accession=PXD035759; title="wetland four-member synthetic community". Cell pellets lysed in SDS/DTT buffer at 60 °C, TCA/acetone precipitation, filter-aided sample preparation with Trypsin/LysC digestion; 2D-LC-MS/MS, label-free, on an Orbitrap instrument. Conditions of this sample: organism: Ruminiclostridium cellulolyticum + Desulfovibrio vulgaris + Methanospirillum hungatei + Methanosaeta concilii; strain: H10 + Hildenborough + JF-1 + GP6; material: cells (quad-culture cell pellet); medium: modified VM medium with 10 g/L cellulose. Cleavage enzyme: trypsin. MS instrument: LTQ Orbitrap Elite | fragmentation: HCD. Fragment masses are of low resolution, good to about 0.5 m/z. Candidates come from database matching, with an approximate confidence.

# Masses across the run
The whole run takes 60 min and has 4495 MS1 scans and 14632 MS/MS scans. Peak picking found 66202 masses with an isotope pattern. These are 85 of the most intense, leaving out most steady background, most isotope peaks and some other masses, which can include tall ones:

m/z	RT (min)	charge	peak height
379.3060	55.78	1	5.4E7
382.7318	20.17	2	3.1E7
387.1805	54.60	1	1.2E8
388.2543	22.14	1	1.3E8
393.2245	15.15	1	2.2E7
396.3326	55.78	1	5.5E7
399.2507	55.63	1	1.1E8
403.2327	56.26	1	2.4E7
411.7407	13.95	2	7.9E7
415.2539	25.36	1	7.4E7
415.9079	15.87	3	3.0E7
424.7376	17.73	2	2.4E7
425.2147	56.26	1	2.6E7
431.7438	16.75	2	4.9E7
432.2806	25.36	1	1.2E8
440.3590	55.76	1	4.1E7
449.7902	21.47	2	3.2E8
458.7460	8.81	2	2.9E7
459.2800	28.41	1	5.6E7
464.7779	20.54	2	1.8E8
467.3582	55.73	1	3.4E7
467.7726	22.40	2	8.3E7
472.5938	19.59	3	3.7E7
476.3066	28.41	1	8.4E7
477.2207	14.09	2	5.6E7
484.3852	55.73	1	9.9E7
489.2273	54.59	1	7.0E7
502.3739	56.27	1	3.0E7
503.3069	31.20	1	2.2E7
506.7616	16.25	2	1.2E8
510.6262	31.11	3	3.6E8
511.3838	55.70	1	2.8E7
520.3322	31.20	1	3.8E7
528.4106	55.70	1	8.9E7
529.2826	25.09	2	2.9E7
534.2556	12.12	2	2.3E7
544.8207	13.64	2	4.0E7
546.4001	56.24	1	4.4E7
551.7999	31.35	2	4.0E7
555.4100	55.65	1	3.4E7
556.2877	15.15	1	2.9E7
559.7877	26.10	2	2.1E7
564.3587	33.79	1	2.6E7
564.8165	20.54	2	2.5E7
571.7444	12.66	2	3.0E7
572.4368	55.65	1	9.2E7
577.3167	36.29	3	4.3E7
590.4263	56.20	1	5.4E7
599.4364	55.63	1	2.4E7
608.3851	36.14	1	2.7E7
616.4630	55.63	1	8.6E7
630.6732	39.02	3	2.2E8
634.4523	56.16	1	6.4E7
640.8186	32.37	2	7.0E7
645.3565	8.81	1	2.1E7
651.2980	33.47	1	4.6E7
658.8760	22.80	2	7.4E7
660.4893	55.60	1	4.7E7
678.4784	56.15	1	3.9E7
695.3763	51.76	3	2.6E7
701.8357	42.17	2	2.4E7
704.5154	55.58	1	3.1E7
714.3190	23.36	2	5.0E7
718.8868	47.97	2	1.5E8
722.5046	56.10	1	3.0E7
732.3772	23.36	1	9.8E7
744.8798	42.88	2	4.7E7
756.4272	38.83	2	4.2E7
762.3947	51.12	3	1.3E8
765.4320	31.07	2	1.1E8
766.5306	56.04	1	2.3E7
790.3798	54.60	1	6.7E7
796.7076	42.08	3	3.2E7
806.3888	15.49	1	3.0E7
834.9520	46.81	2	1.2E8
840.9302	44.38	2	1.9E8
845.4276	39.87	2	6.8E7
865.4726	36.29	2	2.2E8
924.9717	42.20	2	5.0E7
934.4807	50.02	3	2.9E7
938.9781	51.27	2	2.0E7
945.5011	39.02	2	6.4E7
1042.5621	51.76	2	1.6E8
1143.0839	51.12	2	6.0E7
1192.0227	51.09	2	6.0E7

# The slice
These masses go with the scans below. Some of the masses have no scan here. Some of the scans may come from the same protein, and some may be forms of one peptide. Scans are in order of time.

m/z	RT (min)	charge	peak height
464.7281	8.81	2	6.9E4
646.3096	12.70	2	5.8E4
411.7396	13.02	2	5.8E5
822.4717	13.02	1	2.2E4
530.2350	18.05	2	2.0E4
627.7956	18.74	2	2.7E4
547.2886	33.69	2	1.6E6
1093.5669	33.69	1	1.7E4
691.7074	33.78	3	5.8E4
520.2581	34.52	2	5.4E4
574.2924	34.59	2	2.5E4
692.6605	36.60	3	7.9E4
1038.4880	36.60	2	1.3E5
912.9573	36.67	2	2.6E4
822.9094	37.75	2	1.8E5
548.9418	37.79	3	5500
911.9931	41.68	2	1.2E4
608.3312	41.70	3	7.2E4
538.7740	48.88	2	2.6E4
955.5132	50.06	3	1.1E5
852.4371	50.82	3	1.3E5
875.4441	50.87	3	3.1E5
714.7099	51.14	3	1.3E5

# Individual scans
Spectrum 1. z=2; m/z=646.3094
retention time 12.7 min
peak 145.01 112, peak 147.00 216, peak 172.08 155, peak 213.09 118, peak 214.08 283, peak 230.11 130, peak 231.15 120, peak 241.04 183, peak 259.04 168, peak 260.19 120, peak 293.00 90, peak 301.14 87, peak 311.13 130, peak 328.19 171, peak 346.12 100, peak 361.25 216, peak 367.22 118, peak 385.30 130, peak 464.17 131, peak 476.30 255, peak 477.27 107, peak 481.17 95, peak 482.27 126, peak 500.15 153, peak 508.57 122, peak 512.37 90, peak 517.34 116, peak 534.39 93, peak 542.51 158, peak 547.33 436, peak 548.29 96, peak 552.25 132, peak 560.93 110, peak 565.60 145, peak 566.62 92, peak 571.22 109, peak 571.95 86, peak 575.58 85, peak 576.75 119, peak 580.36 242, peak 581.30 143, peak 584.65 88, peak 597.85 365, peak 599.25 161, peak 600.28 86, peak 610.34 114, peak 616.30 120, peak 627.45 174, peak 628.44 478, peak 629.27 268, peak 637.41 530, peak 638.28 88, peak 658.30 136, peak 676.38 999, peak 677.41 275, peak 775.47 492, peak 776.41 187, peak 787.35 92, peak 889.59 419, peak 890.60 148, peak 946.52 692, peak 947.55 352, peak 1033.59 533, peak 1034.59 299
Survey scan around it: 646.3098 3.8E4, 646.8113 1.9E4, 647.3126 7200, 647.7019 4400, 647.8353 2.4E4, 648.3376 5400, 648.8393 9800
Suggested sequence: GGGSSGNVEADTIK 0.99
Interpreted peaks: 147.00 y1 | 172.08 b3 | 241.04 b4-H2O | 259.04 b4 | 260.19 y2 | 328.19 b5-H2O | 346.12 b5 | 361.25 y3 | 476.30 y4 | 477.27 y4 isotope | 517.34 y10++ or b7 | 547.33 y5 | 548.29 y5 isotope | 560.93 y11++ | 599.25 b8-NH3 | 616.30 b8 | 637.41 prec-H2O++ | 676.38 y6 | 677.41 y6 isotope | 775.47 y7 | 776.41 y7 isotope | 889.59 y8 | 890.60 y8 isotope | 946.52 y9 | 947.55 y9 isotope | 1033.59 y10 | 1034.59 y10 isotope

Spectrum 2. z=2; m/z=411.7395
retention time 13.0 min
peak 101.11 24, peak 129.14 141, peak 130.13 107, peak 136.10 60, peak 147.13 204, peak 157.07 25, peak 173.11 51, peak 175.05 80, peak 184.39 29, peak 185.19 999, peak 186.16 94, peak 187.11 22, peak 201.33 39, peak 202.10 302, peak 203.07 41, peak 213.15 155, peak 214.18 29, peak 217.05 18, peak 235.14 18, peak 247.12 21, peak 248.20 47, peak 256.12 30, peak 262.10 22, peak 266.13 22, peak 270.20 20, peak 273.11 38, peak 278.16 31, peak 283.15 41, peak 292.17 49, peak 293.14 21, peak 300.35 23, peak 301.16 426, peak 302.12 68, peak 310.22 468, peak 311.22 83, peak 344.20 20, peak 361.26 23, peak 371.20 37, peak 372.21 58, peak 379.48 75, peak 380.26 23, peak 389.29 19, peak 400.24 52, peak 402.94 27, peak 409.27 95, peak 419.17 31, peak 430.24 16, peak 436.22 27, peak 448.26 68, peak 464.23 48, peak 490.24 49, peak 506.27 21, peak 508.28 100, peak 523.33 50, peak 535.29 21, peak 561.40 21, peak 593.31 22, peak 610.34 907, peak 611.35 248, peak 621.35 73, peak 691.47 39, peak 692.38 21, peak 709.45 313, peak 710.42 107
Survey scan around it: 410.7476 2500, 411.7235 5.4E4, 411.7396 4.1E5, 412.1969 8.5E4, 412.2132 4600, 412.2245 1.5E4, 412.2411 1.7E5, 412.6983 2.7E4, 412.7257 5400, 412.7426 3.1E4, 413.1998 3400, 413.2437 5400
Suggested sequence: LVSNVYK 0.98
Interpreted peaks: 129.14 y1-H2O | 136.10 imm Y | 147.13 y1 | 185.19 a2 | 213.15 b2 | 292.17 y2-H2O | 300.35 b3 | 310.22 y2 | 409.27 y3 | 506.27 y4-NH3 | 523.33 y4 | 593.31 y5-NH3 | 610.34 y5 | 611.35 y5 isotope | 691.47 y6-H2O | 709.45 y6 | 710.42 y6 isotope

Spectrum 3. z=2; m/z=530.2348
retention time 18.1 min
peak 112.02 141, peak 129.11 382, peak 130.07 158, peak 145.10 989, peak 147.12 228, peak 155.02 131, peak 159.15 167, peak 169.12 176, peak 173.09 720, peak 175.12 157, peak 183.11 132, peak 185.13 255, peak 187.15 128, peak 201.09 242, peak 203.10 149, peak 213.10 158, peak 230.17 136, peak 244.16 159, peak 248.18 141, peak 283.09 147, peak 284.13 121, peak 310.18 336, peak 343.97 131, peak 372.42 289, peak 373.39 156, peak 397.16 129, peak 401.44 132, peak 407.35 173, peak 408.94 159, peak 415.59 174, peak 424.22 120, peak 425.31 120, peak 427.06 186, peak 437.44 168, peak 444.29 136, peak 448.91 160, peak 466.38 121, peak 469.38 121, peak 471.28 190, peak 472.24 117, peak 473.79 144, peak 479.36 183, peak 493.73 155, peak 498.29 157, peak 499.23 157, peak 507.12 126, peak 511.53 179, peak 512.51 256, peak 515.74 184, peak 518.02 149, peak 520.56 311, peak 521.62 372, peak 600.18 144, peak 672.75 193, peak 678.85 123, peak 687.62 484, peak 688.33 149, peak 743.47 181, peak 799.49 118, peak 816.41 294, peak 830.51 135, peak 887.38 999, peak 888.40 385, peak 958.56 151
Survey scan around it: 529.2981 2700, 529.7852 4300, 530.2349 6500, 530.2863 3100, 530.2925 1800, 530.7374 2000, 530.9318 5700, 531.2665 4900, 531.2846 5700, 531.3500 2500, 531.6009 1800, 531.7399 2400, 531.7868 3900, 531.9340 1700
Suggested sequence: TAAEFDN[Deamidated]YK 0.90
Interpreted peaks: 129.11 y1-H2O | 145.10 a2 | 147.12 y1 | 155.02 b2-H2O | 173.09 b2 | 244.16 b3 | 310.18 y2 | 425.31 y3 | 444.29 y7++ | 521.62 prec-H2O++ | 816.41 y6 | 887.38 y7 | 888.40 y7 isotope | 958.56 y8

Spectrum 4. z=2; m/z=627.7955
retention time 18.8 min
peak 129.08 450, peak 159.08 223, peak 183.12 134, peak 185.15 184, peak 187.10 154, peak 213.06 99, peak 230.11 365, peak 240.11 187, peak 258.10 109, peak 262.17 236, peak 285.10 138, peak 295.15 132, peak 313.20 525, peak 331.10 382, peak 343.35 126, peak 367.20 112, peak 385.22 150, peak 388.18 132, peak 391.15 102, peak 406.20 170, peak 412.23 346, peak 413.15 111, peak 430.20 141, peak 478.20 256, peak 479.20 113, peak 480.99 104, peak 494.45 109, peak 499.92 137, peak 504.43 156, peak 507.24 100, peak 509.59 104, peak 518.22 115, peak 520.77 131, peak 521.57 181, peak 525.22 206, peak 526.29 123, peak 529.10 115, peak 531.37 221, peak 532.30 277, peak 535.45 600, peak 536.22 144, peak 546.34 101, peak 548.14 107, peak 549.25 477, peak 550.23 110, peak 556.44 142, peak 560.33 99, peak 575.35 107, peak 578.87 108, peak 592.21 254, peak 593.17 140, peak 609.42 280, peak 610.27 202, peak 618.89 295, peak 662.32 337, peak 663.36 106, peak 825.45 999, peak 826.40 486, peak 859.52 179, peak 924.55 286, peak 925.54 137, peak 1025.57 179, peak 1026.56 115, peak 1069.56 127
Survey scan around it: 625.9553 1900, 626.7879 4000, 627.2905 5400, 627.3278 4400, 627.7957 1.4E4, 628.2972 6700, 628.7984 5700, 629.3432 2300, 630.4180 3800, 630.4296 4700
Suggested sequence: DNTVYIASEKD 0.99
Interpreted peaks: 213.06 b2-NH3 | 230.11 b2 | 262.17 y2 | 313.20 b3-H2O | 331.10 b3 | 391.15 y3 | 412.23 b4-H2O | 430.20 b4 | 478.20 y4 | 549.25 y5 | 550.23 y5 isotope | 575.35 b5-H2O | 618.89 prec-H2O++ | 662.32 y6 | 663.36 y6 isotope | 825.45 y7 | 826.40 y7 isotope | 924.55 y8 | 925.54 y8 isotope | 1025.57 y9 | 1026.56 y9 isotope

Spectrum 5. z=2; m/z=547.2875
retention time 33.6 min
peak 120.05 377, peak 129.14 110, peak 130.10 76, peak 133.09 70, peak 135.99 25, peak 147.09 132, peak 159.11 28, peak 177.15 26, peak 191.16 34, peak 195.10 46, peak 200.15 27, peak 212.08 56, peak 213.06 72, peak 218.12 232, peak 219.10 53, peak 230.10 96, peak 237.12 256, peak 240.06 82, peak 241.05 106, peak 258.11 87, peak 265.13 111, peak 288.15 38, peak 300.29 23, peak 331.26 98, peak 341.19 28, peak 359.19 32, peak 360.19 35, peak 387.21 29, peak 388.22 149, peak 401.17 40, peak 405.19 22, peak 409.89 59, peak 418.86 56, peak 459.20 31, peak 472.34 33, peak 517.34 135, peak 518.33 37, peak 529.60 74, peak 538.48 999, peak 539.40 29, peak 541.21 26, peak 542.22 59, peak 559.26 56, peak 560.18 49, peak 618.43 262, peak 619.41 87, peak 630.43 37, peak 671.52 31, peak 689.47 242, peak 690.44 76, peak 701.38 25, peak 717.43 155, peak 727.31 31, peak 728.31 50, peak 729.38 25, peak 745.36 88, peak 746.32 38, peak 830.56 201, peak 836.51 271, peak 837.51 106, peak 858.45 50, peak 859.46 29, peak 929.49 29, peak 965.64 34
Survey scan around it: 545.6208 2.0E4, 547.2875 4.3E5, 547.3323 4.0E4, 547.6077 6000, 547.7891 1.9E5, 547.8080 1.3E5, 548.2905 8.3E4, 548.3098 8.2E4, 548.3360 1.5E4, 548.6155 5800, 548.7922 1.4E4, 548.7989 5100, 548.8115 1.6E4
Suggested sequence: QEFATWIAK 0.99
Interpreted peaks: 120.05 imm F | 129.14 y1-H2O | 147.09 y1 | 159.11 imm W | 200.15 y2-H2O | 218.12 y2 | 230.10 a2 | 240.06 b2-H2O | 241.05 b2-NH3 | 258.11 b2 | 331.26 y3 | 387.21 b3-H2O | 388.22 b3-NH3 | 405.19 b3 | 418.86 y7++ | 459.20 b4-NH3 | 517.34 y4 | 518.33 y4 isotope | 538.48 prec-H2O++ | 559.26 b5-H2O | 618.43 y5 | 619.41 y5 isotope | 689.47 y6 | 690.44 y6 isotope | 745.36 b6-H2O | 836.51 y7 | 837.51 y7 isotope | 858.45 b7-H2O | 929.49 b8-H2O | 965.64 y8

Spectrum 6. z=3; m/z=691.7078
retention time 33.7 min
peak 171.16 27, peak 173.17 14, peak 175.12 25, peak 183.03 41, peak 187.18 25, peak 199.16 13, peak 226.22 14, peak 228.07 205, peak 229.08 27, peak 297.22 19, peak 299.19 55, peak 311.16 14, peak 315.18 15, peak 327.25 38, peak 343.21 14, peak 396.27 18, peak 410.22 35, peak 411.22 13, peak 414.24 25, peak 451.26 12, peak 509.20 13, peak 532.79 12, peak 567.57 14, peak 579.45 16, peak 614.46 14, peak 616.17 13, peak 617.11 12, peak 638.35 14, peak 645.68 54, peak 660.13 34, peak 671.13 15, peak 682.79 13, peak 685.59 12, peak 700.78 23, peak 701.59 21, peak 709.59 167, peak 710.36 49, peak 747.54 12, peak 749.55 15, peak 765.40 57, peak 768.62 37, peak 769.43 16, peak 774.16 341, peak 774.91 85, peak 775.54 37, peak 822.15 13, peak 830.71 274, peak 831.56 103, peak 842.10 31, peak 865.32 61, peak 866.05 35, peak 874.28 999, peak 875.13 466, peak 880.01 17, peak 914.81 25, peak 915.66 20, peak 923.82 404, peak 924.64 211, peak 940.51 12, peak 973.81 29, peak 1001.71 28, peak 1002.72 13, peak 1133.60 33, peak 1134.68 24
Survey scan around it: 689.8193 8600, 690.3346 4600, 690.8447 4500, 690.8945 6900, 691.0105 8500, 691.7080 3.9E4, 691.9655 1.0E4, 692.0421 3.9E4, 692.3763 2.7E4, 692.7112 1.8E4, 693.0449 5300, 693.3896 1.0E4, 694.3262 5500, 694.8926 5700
Suggested sequence: AGVVSIEQRPGTEAVQLYR 0.99
Interpreted peaks: 175.12 y1 | 228.07 b3 | 299.19 a4 | 327.25 b4 | 414.24 b5 | 645.68 y11++ | 709.59 y12++ | 774.16 y13++ | 830.71 y14++ | 874.28 y15++ | 923.82 y16++ | 1001.71 y18++ | 1133.60 y10 | 1134.68 y10 isotope

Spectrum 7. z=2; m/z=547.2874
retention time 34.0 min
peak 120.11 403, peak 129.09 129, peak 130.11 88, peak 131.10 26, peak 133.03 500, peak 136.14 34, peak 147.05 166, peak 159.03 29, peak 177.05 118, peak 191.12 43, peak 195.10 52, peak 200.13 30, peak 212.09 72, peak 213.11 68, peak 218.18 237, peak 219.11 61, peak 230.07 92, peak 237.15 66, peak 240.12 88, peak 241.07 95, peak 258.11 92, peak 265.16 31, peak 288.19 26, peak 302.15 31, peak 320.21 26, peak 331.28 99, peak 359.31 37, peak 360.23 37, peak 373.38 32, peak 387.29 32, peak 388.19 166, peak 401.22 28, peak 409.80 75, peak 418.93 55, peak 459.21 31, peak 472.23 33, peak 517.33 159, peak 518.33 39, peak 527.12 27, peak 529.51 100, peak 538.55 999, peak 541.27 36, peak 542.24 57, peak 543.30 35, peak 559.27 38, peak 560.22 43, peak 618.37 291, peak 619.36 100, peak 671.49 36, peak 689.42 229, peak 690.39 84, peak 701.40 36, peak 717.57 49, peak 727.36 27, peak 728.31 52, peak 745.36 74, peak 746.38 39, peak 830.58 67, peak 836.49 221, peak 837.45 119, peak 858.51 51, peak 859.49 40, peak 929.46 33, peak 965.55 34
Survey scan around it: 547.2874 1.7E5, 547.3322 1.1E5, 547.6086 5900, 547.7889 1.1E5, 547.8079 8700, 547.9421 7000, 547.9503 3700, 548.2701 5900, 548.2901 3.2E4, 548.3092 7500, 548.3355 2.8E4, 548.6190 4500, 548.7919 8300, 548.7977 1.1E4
The same precursor as scan 5 and at about the same time. Shared peaks include scan 5's y1, y2, y3, y4, y5, y6, y7 and y8.
Suggested sequence: QEFATWIAK 0.99
Interpreted peaks: 120.11 imm F | 129.09 y1-H2O | 147.05 y1 | 159.03 imm W | 200.13 y2-H2O | 218.18 y2 | 230.07 a2 | 240.12 b2-H2O | 241.07 b2-NH3 | 258.11 b2 | 331.28 y3 | 387.29 b3-H2O | 388.19 b3-NH3 | 459.21 b4-NH3 | 517.33 y4 | 518.33 y4 isotope | 538.55 prec-H2O++ | 559.27 b5-H2O | 560.22 b5-NH3 | 618.37 y5 | 619.36 y5 isotope | 671.49 y6-H2O | 689.42 y6 | 690.39 y6 isotope | 745.36 b6-H2O | 836.49 y7 | 837.45 y7 isotope | 858.51 b7-H2O | 929.46 b8-H2O | 965.55 y8

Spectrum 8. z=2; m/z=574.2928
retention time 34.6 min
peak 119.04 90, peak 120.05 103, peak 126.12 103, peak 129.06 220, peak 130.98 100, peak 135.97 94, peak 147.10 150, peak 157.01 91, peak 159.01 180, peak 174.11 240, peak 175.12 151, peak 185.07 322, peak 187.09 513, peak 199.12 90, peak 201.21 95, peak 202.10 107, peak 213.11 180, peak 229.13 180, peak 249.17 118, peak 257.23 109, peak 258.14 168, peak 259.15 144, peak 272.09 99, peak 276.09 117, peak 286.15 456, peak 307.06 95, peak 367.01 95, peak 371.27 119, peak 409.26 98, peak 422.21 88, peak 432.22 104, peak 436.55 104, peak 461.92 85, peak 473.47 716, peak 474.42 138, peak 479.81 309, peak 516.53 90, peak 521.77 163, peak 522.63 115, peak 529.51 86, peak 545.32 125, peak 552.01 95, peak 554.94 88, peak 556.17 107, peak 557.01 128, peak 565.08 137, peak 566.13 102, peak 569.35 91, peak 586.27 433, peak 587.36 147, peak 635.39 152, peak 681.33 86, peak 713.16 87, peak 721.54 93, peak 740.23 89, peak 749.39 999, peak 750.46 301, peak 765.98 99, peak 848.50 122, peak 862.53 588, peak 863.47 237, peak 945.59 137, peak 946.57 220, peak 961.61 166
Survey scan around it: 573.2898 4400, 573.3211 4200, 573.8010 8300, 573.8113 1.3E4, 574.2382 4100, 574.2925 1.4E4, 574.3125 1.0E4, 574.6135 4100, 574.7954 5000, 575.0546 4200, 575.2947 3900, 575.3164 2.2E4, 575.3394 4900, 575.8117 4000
Suggested sequence: GEVIYFYTR 0.99
Interpreted peaks: 120.05 imm F | 135.97 imm Y | 159.01 a2 | 175.12 y1 | 187.09 b2 | 258.14 a3 or y2-H2O | 276.09 y2 | 286.15 b3 | 371.27 a4 | 422.21 y3-NH3 | 586.27 y4 | 587.36 y4 isotope | 749.39 y5 | 750.46 y5 isotope | 862.53 y6 | 863.47 y6 isotope | 961.61 y7

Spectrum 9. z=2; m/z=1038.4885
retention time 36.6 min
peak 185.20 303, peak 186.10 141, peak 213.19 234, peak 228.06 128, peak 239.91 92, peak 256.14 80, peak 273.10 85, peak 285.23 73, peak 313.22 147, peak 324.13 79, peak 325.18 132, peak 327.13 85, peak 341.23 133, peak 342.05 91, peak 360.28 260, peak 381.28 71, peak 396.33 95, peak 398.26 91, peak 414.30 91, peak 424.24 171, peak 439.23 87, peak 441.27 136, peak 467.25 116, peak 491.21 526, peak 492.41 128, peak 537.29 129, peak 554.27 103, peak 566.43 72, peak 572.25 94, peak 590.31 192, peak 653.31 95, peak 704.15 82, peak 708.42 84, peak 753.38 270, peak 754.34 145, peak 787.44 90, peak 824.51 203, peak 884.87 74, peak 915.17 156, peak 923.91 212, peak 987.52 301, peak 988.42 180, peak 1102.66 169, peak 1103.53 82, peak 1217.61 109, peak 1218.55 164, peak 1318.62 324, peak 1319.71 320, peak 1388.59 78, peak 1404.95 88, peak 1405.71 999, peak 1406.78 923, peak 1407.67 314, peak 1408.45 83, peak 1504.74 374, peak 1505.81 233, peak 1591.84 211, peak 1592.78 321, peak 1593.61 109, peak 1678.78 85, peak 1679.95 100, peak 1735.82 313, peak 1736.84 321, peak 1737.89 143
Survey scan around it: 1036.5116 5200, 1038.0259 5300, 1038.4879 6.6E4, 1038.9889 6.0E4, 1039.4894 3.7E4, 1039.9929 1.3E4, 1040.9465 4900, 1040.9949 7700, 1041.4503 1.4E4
Suggested sequence: LVQGSSVSTDDYAYVMANR 0.99
Interpreted peaks: 185.20 a2 | 213.19 b2 | 313.22 a3 | 324.13 b3-NH3 | 341.23 b3 | 360.28 y3 | 381.28 b4-NH3 | 398.26 b4 | 467.25 b5-H2O | 491.21 y4 | 492.41 y4 isotope | 554.27 b6-H2O | 590.31 y5 | 753.38 y6 | 754.34 y6 isotope | 787.44 y14-H2O++ | 824.51 y7 | 987.52 y8 | 988.42 y8 isotope | 1102.66 y9 | 1103.53 y9 isotope | 1217.61 y10 | 1318.62 y11 | 1319.71 y11 isotope | 1388.59 y12-NH3 | 1405.71 y12 | 1406.78 y12 isotope | 1504.74 y13 | 1505.81 y13 isotope | 1591.84 y14 | 1678.78 y15 | 1679.95 y15 isotope | 1735.82 y16 | 1736.84 y16 isotope

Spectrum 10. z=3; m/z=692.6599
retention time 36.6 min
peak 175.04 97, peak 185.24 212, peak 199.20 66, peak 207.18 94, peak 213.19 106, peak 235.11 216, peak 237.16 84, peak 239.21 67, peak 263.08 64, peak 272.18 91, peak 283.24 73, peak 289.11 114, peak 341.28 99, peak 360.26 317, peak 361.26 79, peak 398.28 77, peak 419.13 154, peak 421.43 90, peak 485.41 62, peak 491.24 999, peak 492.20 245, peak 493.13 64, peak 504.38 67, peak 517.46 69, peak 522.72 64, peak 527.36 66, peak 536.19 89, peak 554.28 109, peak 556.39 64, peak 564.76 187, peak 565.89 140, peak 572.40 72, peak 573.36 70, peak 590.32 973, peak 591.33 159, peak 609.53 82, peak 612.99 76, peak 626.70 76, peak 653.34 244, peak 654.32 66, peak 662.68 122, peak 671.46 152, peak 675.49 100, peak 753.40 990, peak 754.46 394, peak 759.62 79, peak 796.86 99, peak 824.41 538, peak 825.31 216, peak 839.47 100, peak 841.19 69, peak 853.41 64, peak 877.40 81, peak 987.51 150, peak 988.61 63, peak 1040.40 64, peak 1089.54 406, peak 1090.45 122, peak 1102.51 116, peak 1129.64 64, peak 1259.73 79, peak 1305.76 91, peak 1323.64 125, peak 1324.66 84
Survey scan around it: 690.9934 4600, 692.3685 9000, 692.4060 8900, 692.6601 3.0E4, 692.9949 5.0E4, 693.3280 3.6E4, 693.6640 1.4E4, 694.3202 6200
The same neutral mass as scan 9, at another charge and at about the same time. The peaks in common include that scan's b4, y3, y4, y5, y6, y7, y8 and y9.
Suggested sequence: LVQGSSVSTDDYAYVMANR 0.99
Interpreted peaks: 175.04 y1 | 185.24 a2 | 213.19 b2 | 272.18 y2-NH3 | 289.11 y2 | 341.28 b3 | 360.26 y3 | 361.26 y3 isotope | 398.28 b4 | 421.43 b9-H2O++ | 485.41 b5 | 491.24 y4 | 492.20 y4 isotope | 536.19 b11-H2O++ | 554.28 b6-H2O | 590.32 y5 | 591.33 y5 isotope | 609.53 y10++ | 653.34 b7-H2O or b13-H2O++ | 662.68 b13++ | 671.46 b7 | 753.40 y6 | 754.46 y6 isotope | 824.41 y7 | 825.31 y7 isotope | 987.51 y8 | 988.61 y8 isotope | 1089.54 b11 | 1090.45 b11 isotope | 1102.51 y9 | 1323.64 b13 | 1324.66 b13 isotope

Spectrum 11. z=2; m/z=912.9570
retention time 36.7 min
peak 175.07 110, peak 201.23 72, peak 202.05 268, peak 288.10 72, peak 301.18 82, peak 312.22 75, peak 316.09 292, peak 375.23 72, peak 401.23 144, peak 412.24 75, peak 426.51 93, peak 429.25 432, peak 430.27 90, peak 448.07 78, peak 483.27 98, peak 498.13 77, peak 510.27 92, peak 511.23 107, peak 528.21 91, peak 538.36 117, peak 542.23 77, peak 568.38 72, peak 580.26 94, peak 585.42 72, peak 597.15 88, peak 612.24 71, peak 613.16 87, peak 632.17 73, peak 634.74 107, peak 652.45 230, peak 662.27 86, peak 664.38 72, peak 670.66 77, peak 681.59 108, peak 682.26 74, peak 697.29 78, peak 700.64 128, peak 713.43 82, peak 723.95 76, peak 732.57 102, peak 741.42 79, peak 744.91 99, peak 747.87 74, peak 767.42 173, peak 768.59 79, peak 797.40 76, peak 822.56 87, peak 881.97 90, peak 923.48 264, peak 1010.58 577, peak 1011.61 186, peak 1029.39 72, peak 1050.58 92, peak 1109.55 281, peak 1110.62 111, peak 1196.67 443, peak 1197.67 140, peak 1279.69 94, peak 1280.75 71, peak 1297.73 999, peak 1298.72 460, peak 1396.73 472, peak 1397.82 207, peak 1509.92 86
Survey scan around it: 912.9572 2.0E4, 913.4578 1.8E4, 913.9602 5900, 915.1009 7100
Suggested sequence: SNNLVTSVSGVDNYTVR 0.99
Interpreted peaks: 175.07 y1 | 202.05 b2 | 288.10 a3 | 316.09 b3 | 375.23 y3 | 401.23 a4 | 412.24 b4-NH3 | 429.25 b4 | 430.27 b4 isotope | 510.27 b5-H2O | 511.23 b5-NH3 | 528.21 b5 | 538.36 y4 | 612.24 b6-NH3 | 652.45 y5 | 767.42 y6 | 768.59 y6 isotope | 797.40 b8-H2O | 923.48 y8 | 1010.58 y9 | 1011.61 y9 isotope | 1109.55 y10 | 1110.62 y10 isotope | 1196.67 y11 | 1197.67 y11 isotope | 1279.69 y12-H2O | 1297.73 y12 | 1298.72 y12 isotope | 1396.73 y13 | 1397.82 y13 isotope | 1509.92 y14

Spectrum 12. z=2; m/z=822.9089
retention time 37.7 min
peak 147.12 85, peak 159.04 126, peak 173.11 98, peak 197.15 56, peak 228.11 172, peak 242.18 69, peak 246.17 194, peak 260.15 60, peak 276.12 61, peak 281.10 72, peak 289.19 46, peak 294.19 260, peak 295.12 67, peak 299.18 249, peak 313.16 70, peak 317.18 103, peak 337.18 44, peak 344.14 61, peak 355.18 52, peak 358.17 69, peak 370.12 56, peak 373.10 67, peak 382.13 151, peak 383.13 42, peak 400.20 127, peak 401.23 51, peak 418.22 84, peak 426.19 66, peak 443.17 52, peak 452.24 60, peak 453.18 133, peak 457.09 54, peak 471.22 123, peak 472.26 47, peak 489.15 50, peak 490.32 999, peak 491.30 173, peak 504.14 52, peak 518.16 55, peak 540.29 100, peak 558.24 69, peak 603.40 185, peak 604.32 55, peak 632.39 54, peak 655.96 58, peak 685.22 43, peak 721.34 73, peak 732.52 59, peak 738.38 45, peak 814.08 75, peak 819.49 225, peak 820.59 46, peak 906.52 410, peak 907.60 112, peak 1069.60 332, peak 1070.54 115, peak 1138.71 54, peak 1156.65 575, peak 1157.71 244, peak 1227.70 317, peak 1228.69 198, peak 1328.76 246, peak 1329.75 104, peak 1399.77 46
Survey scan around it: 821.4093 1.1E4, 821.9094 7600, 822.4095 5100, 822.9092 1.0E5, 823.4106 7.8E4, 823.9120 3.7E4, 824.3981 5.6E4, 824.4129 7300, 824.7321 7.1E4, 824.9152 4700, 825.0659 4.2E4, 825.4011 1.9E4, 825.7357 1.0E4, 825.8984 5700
Suggested sequence: TGSATASYSSELPVFK 0.99
Interpreted peaks: 147.12 y1 | 159.04 b2 | 228.11 b3-H2O | 246.17 b3 | 276.12 y2-H2O | 289.19 a4 | 294.19 y2 | 299.18 b4-H2O | 317.18 b4 | 400.20 b5-H2O | 418.22 b5 | 471.22 b6-H2O | 472.26 b6-H2O isotope | 489.15 b6 | 490.32 y4 | 491.30 y4 isotope | 558.24 b7-H2O | 603.40 y5 | 604.32 y5 isotope | 655.96 y12-H2O++ | 721.34 b8-H2O | 732.52 y6 | 814.08 prec-H2O++ | 819.49 y7 | 820.59 y7 isotope | 906.52 y8 | 907.60 y8 isotope | 1069.60 y9 | 1070.54 y9 isotope | 1156.65 y10 | 1157.71 y10 isotope | 1227.70 y11 | 1228.69 y11 isotope | 1328.76 y12 | 1329.75 y12 isotope | 1399.77 y13

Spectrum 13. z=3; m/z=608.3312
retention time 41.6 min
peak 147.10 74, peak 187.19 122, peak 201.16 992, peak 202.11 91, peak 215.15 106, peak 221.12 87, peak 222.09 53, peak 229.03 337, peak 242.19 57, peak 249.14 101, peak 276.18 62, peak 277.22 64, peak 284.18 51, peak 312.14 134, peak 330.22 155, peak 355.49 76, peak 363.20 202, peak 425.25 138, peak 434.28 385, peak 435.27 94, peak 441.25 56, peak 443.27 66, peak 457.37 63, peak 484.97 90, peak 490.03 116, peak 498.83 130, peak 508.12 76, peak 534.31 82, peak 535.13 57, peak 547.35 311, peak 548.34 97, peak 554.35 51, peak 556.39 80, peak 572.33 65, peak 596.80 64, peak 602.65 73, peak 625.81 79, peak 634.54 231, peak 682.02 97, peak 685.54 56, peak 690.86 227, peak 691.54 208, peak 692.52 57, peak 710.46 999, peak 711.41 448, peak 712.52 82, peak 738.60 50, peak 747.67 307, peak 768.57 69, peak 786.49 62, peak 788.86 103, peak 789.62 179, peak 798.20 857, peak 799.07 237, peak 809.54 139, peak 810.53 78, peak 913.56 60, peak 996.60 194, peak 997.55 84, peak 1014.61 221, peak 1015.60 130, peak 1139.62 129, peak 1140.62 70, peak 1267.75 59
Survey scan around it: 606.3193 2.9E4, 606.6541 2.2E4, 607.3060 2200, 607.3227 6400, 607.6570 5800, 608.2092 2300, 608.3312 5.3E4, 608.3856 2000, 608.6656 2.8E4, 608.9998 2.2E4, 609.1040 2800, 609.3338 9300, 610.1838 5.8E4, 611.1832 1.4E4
Suggested sequence: DLTLLKDNTVYIASEK 0.99
Interpreted peaks: 147.10 y1 | 201.16 a2 | 229.03 b2 | 276.18 y2 | 312.14 b3-H2O | 330.22 b3 | 363.20 y3 | 425.25 b4-H2O | 434.28 y4 | 435.27 y4 isotope | 443.27 b4 | 457.37 b8++ | 498.83 b9-H2O++ or y13+++ | 508.12 b9++ | 547.35 y5 | 548.34 y5 isotope | 556.39 b5 | 634.54 y11++ | 682.02 y12-H2O++ | 690.86 y12++ | 710.46 y6 | 711.41 y6 isotope | 738.60 y13-H2O++ | 747.67 y13++ | 798.20 y14++ | 809.54 y7 | 810.53 y7 isotope | 913.56 b8 | 996.60 b9-H2O | 997.55 b9-H2O isotope | 1014.61 b9 | 1015.60 b9 isotope | 1139.62 y10 | 1140.62 y10 isotope | 1267.75 y11

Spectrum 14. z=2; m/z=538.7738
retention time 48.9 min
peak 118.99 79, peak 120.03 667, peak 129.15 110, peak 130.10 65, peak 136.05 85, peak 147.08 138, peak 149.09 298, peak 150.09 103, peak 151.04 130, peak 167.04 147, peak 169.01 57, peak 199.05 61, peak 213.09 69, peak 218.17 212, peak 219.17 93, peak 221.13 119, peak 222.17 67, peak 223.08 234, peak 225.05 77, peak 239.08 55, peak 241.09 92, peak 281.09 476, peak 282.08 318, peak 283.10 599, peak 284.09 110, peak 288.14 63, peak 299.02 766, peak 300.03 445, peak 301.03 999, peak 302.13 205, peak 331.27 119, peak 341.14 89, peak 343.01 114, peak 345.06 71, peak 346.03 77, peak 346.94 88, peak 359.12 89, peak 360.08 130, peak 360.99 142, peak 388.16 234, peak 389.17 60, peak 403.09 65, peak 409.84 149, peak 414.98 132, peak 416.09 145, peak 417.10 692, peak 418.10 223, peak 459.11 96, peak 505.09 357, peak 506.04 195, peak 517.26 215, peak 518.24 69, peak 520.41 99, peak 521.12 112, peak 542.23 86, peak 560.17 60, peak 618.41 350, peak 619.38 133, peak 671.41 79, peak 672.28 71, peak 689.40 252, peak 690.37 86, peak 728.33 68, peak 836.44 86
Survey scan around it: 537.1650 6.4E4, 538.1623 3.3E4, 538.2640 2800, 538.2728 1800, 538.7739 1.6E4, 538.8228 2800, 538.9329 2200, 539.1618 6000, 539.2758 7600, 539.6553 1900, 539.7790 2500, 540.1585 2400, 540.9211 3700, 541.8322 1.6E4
Against scan 7, the neutral mass is about 17.03 Da lighter. Recurring here: scan 7's y1, y2, y3, y4, y5, y6 and y7. Shifted by that mass: scan 7's b2 to 241.09.
Suggested sequence: [Gln->pyro-Glu]-QEFATWIAK 0.99
Interpreted peaks: 120.03 imm F | 129.15 y1-H2O | 147.08 y1 | 213.09 a2 | 218.17 y2 | 223.08 b2-H2O | 241.09 b2 | 331.27 y3 | 360.08 a3 | 388.16 b3 | 389.17 b3 isotope | 459.11 b4 | 517.26 y4 | 518.24 y4 isotope | 542.23 b5-H2O | 560.17 b5 | 618.41 y5 | 619.38 y5 isotope | 671.41 y6-H2O | 689.40 y6 | 690.37 y6 isotope | 728.33 b6-H2O | 836.44 y7

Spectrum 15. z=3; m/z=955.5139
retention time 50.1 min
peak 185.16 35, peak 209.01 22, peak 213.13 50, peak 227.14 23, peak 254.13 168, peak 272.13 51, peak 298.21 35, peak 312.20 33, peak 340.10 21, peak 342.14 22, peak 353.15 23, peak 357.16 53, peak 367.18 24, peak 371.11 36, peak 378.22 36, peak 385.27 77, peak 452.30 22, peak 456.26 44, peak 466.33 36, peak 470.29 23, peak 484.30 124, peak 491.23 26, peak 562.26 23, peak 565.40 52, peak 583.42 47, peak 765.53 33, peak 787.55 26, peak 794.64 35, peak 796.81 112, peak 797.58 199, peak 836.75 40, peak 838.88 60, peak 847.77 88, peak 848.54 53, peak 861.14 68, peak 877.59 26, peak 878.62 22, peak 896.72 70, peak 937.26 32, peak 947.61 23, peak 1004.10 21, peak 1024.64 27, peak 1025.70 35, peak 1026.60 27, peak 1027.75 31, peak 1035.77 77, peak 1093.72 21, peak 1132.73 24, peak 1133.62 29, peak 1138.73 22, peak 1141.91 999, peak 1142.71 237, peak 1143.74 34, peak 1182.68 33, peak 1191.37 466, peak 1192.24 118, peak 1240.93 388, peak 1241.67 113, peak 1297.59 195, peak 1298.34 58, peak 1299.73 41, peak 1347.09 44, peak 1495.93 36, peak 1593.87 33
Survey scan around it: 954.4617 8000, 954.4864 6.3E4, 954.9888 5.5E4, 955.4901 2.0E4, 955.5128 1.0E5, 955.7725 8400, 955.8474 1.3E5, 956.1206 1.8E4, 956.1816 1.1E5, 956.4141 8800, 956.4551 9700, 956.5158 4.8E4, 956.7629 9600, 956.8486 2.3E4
Suggested sequence: ATVIVVPDYDAPKPVPSQELLNEIEK 0.90
Interpreted peaks: 254.13 b3-H2O | 272.13 b3 | 367.18 b4-H2O | 385.27 b4 | 466.33 b5-H2O | 484.30 b5 | 565.40 b6-H2O | 583.42 b6 | 861.14 y15++ | 896.72 y16++ | 1004.10 b19++ | 1035.77 y18++ | 1141.91 y20++ | 1191.37 y21++ | 1240.93 y22++ | 1241.67 b12 | 1297.59 y23++ | 1299.73 y11 | 1495.93 y13

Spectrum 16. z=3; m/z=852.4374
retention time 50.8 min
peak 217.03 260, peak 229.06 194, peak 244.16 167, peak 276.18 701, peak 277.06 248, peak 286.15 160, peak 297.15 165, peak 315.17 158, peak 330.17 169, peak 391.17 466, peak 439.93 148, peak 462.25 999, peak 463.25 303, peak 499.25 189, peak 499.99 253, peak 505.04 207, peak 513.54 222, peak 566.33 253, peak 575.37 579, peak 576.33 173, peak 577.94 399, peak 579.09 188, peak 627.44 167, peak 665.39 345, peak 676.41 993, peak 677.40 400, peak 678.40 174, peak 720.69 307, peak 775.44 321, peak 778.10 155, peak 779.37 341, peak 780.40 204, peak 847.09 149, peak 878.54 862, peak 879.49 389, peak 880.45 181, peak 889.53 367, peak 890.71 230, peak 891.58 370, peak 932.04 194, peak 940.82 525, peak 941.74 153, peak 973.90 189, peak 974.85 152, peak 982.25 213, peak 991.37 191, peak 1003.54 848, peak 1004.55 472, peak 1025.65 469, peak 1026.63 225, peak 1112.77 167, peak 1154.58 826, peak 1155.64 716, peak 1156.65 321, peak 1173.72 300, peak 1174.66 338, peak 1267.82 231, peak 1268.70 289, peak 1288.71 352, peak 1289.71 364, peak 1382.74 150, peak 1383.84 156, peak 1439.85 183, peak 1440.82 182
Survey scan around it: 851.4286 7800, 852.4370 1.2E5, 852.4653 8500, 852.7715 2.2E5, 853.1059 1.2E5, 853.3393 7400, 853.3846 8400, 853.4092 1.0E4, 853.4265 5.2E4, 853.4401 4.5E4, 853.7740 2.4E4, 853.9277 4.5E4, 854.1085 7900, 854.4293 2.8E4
Suggested sequence: SEIVHVNVFEIDGLNNVTIADKE 0.99
Interpreted peaks: 217.03 b2 | 276.18 y2 | 330.17 b3 | 391.17 y3 | 439.93 b8++ | 462.25 y4 | 463.25 y4 isotope | 513.54 b9++ | 566.33 b5 | 575.37 y5 | 576.33 y5 isotope | 577.94 b10++ | 665.39 b6 | 676.41 y6 | 677.40 y6 isotope | 720.69 b13++ | 775.44 y7 | 779.37 b7 | 780.40 b7 isotope | 878.54 b8 | 879.49 b8 isotope | 889.53 y8 | 890.71 y8 isotope | 940.82 b17++ | 982.25 b18-H2O++ | 991.37 b18++ | 1003.54 y9 | 1004.55 y9 isotope | 1025.65 b9 | 1026.63 b9 isotope | 1154.58 b10 | 1155.64 b10 isotope | 1173.72 y11 | 1267.82 b11 | 1288.71 y12 | 1382.74 b12 | 1439.85 b13 | 1440.82 b13 isotope

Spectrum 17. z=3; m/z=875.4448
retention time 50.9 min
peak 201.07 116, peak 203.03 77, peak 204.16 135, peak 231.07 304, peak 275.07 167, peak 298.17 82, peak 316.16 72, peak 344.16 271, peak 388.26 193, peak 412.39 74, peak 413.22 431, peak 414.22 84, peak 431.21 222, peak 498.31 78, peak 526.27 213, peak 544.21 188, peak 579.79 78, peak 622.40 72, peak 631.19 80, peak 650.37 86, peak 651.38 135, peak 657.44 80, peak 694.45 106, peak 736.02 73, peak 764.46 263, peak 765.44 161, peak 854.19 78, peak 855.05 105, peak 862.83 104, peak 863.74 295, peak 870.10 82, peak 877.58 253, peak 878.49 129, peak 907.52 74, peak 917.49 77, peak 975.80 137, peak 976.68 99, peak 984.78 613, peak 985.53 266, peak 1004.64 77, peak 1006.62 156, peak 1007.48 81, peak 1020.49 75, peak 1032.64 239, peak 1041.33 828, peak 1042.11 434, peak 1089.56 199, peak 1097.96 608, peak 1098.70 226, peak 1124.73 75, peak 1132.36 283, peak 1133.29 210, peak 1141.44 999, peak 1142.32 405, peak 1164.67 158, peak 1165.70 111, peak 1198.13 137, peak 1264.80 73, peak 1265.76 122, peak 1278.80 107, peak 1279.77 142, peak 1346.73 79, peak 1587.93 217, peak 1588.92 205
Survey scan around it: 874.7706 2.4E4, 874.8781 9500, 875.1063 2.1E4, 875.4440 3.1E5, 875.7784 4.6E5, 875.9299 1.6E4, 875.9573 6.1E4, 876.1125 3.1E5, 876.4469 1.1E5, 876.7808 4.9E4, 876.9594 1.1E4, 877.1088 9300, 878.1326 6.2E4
Suggested sequence: DDLSLLNEHPVINGTEINFDIAGK 0.99
Interpreted peaks: 203.03 a2 | 204.16 y2 | 231.07 b2 | 275.07 y3 | 316.16 a3 | 344.16 b3 | 388.26 y4 | 413.22 b4-H2O | 414.22 b4-H2O isotope | 431.21 b4 | 526.27 b5-H2O | 544.21 b5 | 650.37 y6 | 657.44 b6 | 694.45 y19+++ | 764.46 y7 | 765.44 y7 isotope | 854.19 y16-H2O++ | 862.83 y16++ | 877.58 y8 | 878.49 y8 isotope | 984.78 y18++ | 1006.62 y9 | 1007.48 y9 isotope | 1020.49 b9-NH3 | 1041.33 y19++ | 1089.56 y10-H2O | 1097.96 y20++ | 1141.44 y21++ | 1164.67 y11 | 1165.70 y11 isotope | 1198.13 y22++ | 1346.73 b12 | 1587.93 y15 | 1588.92 y15 isotope

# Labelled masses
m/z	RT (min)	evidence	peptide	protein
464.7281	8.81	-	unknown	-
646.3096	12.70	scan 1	GGGSSGNVEADTIK	Uncharacterized protein (B8I238)
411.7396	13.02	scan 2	LVSNVYK	SLH domain-containing protein (B8I595)
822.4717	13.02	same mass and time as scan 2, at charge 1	LVSNVYK	SLH domain-containing protein (B8I595)
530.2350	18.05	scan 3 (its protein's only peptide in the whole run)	TAAEFDN[Deamidated]YK	grpE (rests on one peptide)
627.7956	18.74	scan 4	DNTVYIASEKD	SLH domain-containing protein (B8I595)
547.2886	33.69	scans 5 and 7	QEFATWIAK	SLH domain-containing protein (B8I595)
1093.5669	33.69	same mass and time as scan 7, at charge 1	QEFATWIAK	SLH domain-containing protein (B8I595)
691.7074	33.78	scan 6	AGVVSIEQRPGTEAVQLYR	SLH domain-containing protein (B8I595)
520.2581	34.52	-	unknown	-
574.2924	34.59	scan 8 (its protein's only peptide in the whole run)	GEVIYFYTR	OstA family protein (A0A0H3A8B5) (rests on one peptide)
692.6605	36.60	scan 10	LVQGSSVSTDDYAYVMANR	SLH domain-containing protein (B8I595)
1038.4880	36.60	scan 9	LVQGSSVSTDDYAYVMANR	SLH domain-containing protein (B8I595)
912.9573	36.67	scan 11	SNNLVTSVSGVDNYTVR	SLH domain-containing protein (B8I595)
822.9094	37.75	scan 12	TGSATASYSSELPVFK	SLH domain-containing protein (B8I595)
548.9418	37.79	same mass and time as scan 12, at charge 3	TGSATASYSSELPVFK	SLH domain-containing protein (B8I595)
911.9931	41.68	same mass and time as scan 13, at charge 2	DLTLLKDNTVYIASEK	SLH domain-containing protein (B8I595)
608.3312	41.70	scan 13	DLTLLKDNTVYIASEK	SLH domain-containing protein (B8I595)
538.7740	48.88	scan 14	[Gln->pyro-Glu]-QEFATWIAK	SLH domain-containing protein (B8I595)
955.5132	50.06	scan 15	ATVIVVPDYDAPKPVPSQELLNEIEK	Uncharacterized protein (B8I238)
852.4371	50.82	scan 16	SEIVHVNVFEIDGLNNVTIADKE	pyrR
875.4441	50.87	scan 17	DDLSLLNEHPVINGTEINFDIAGK	pyrR
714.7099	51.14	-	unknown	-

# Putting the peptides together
- Scans 1 and 15: 2 peptides of Uncharacterized protein (Ccel_1512, B8I238). These scans cover residues 739-752 and 833-858 of its 1203 residues.
- Scans 2, 4, 5, 6, 7, 9, 10, 11, 12, 13 and 14: 8 peptides of SLH domain-containing protein (Ccel_0288, B8I595). These scans cover residues 182-190, 322-337, 454-470, 542-548, 603-619, 676-694 and 705-723 of its 906 residues.
- Scans 16 and 17: 2 peptides of Bifunctional protein PyrR (pyrR, B8I768). These scans cover residues 73-96 and 156-178 of its 178 residues.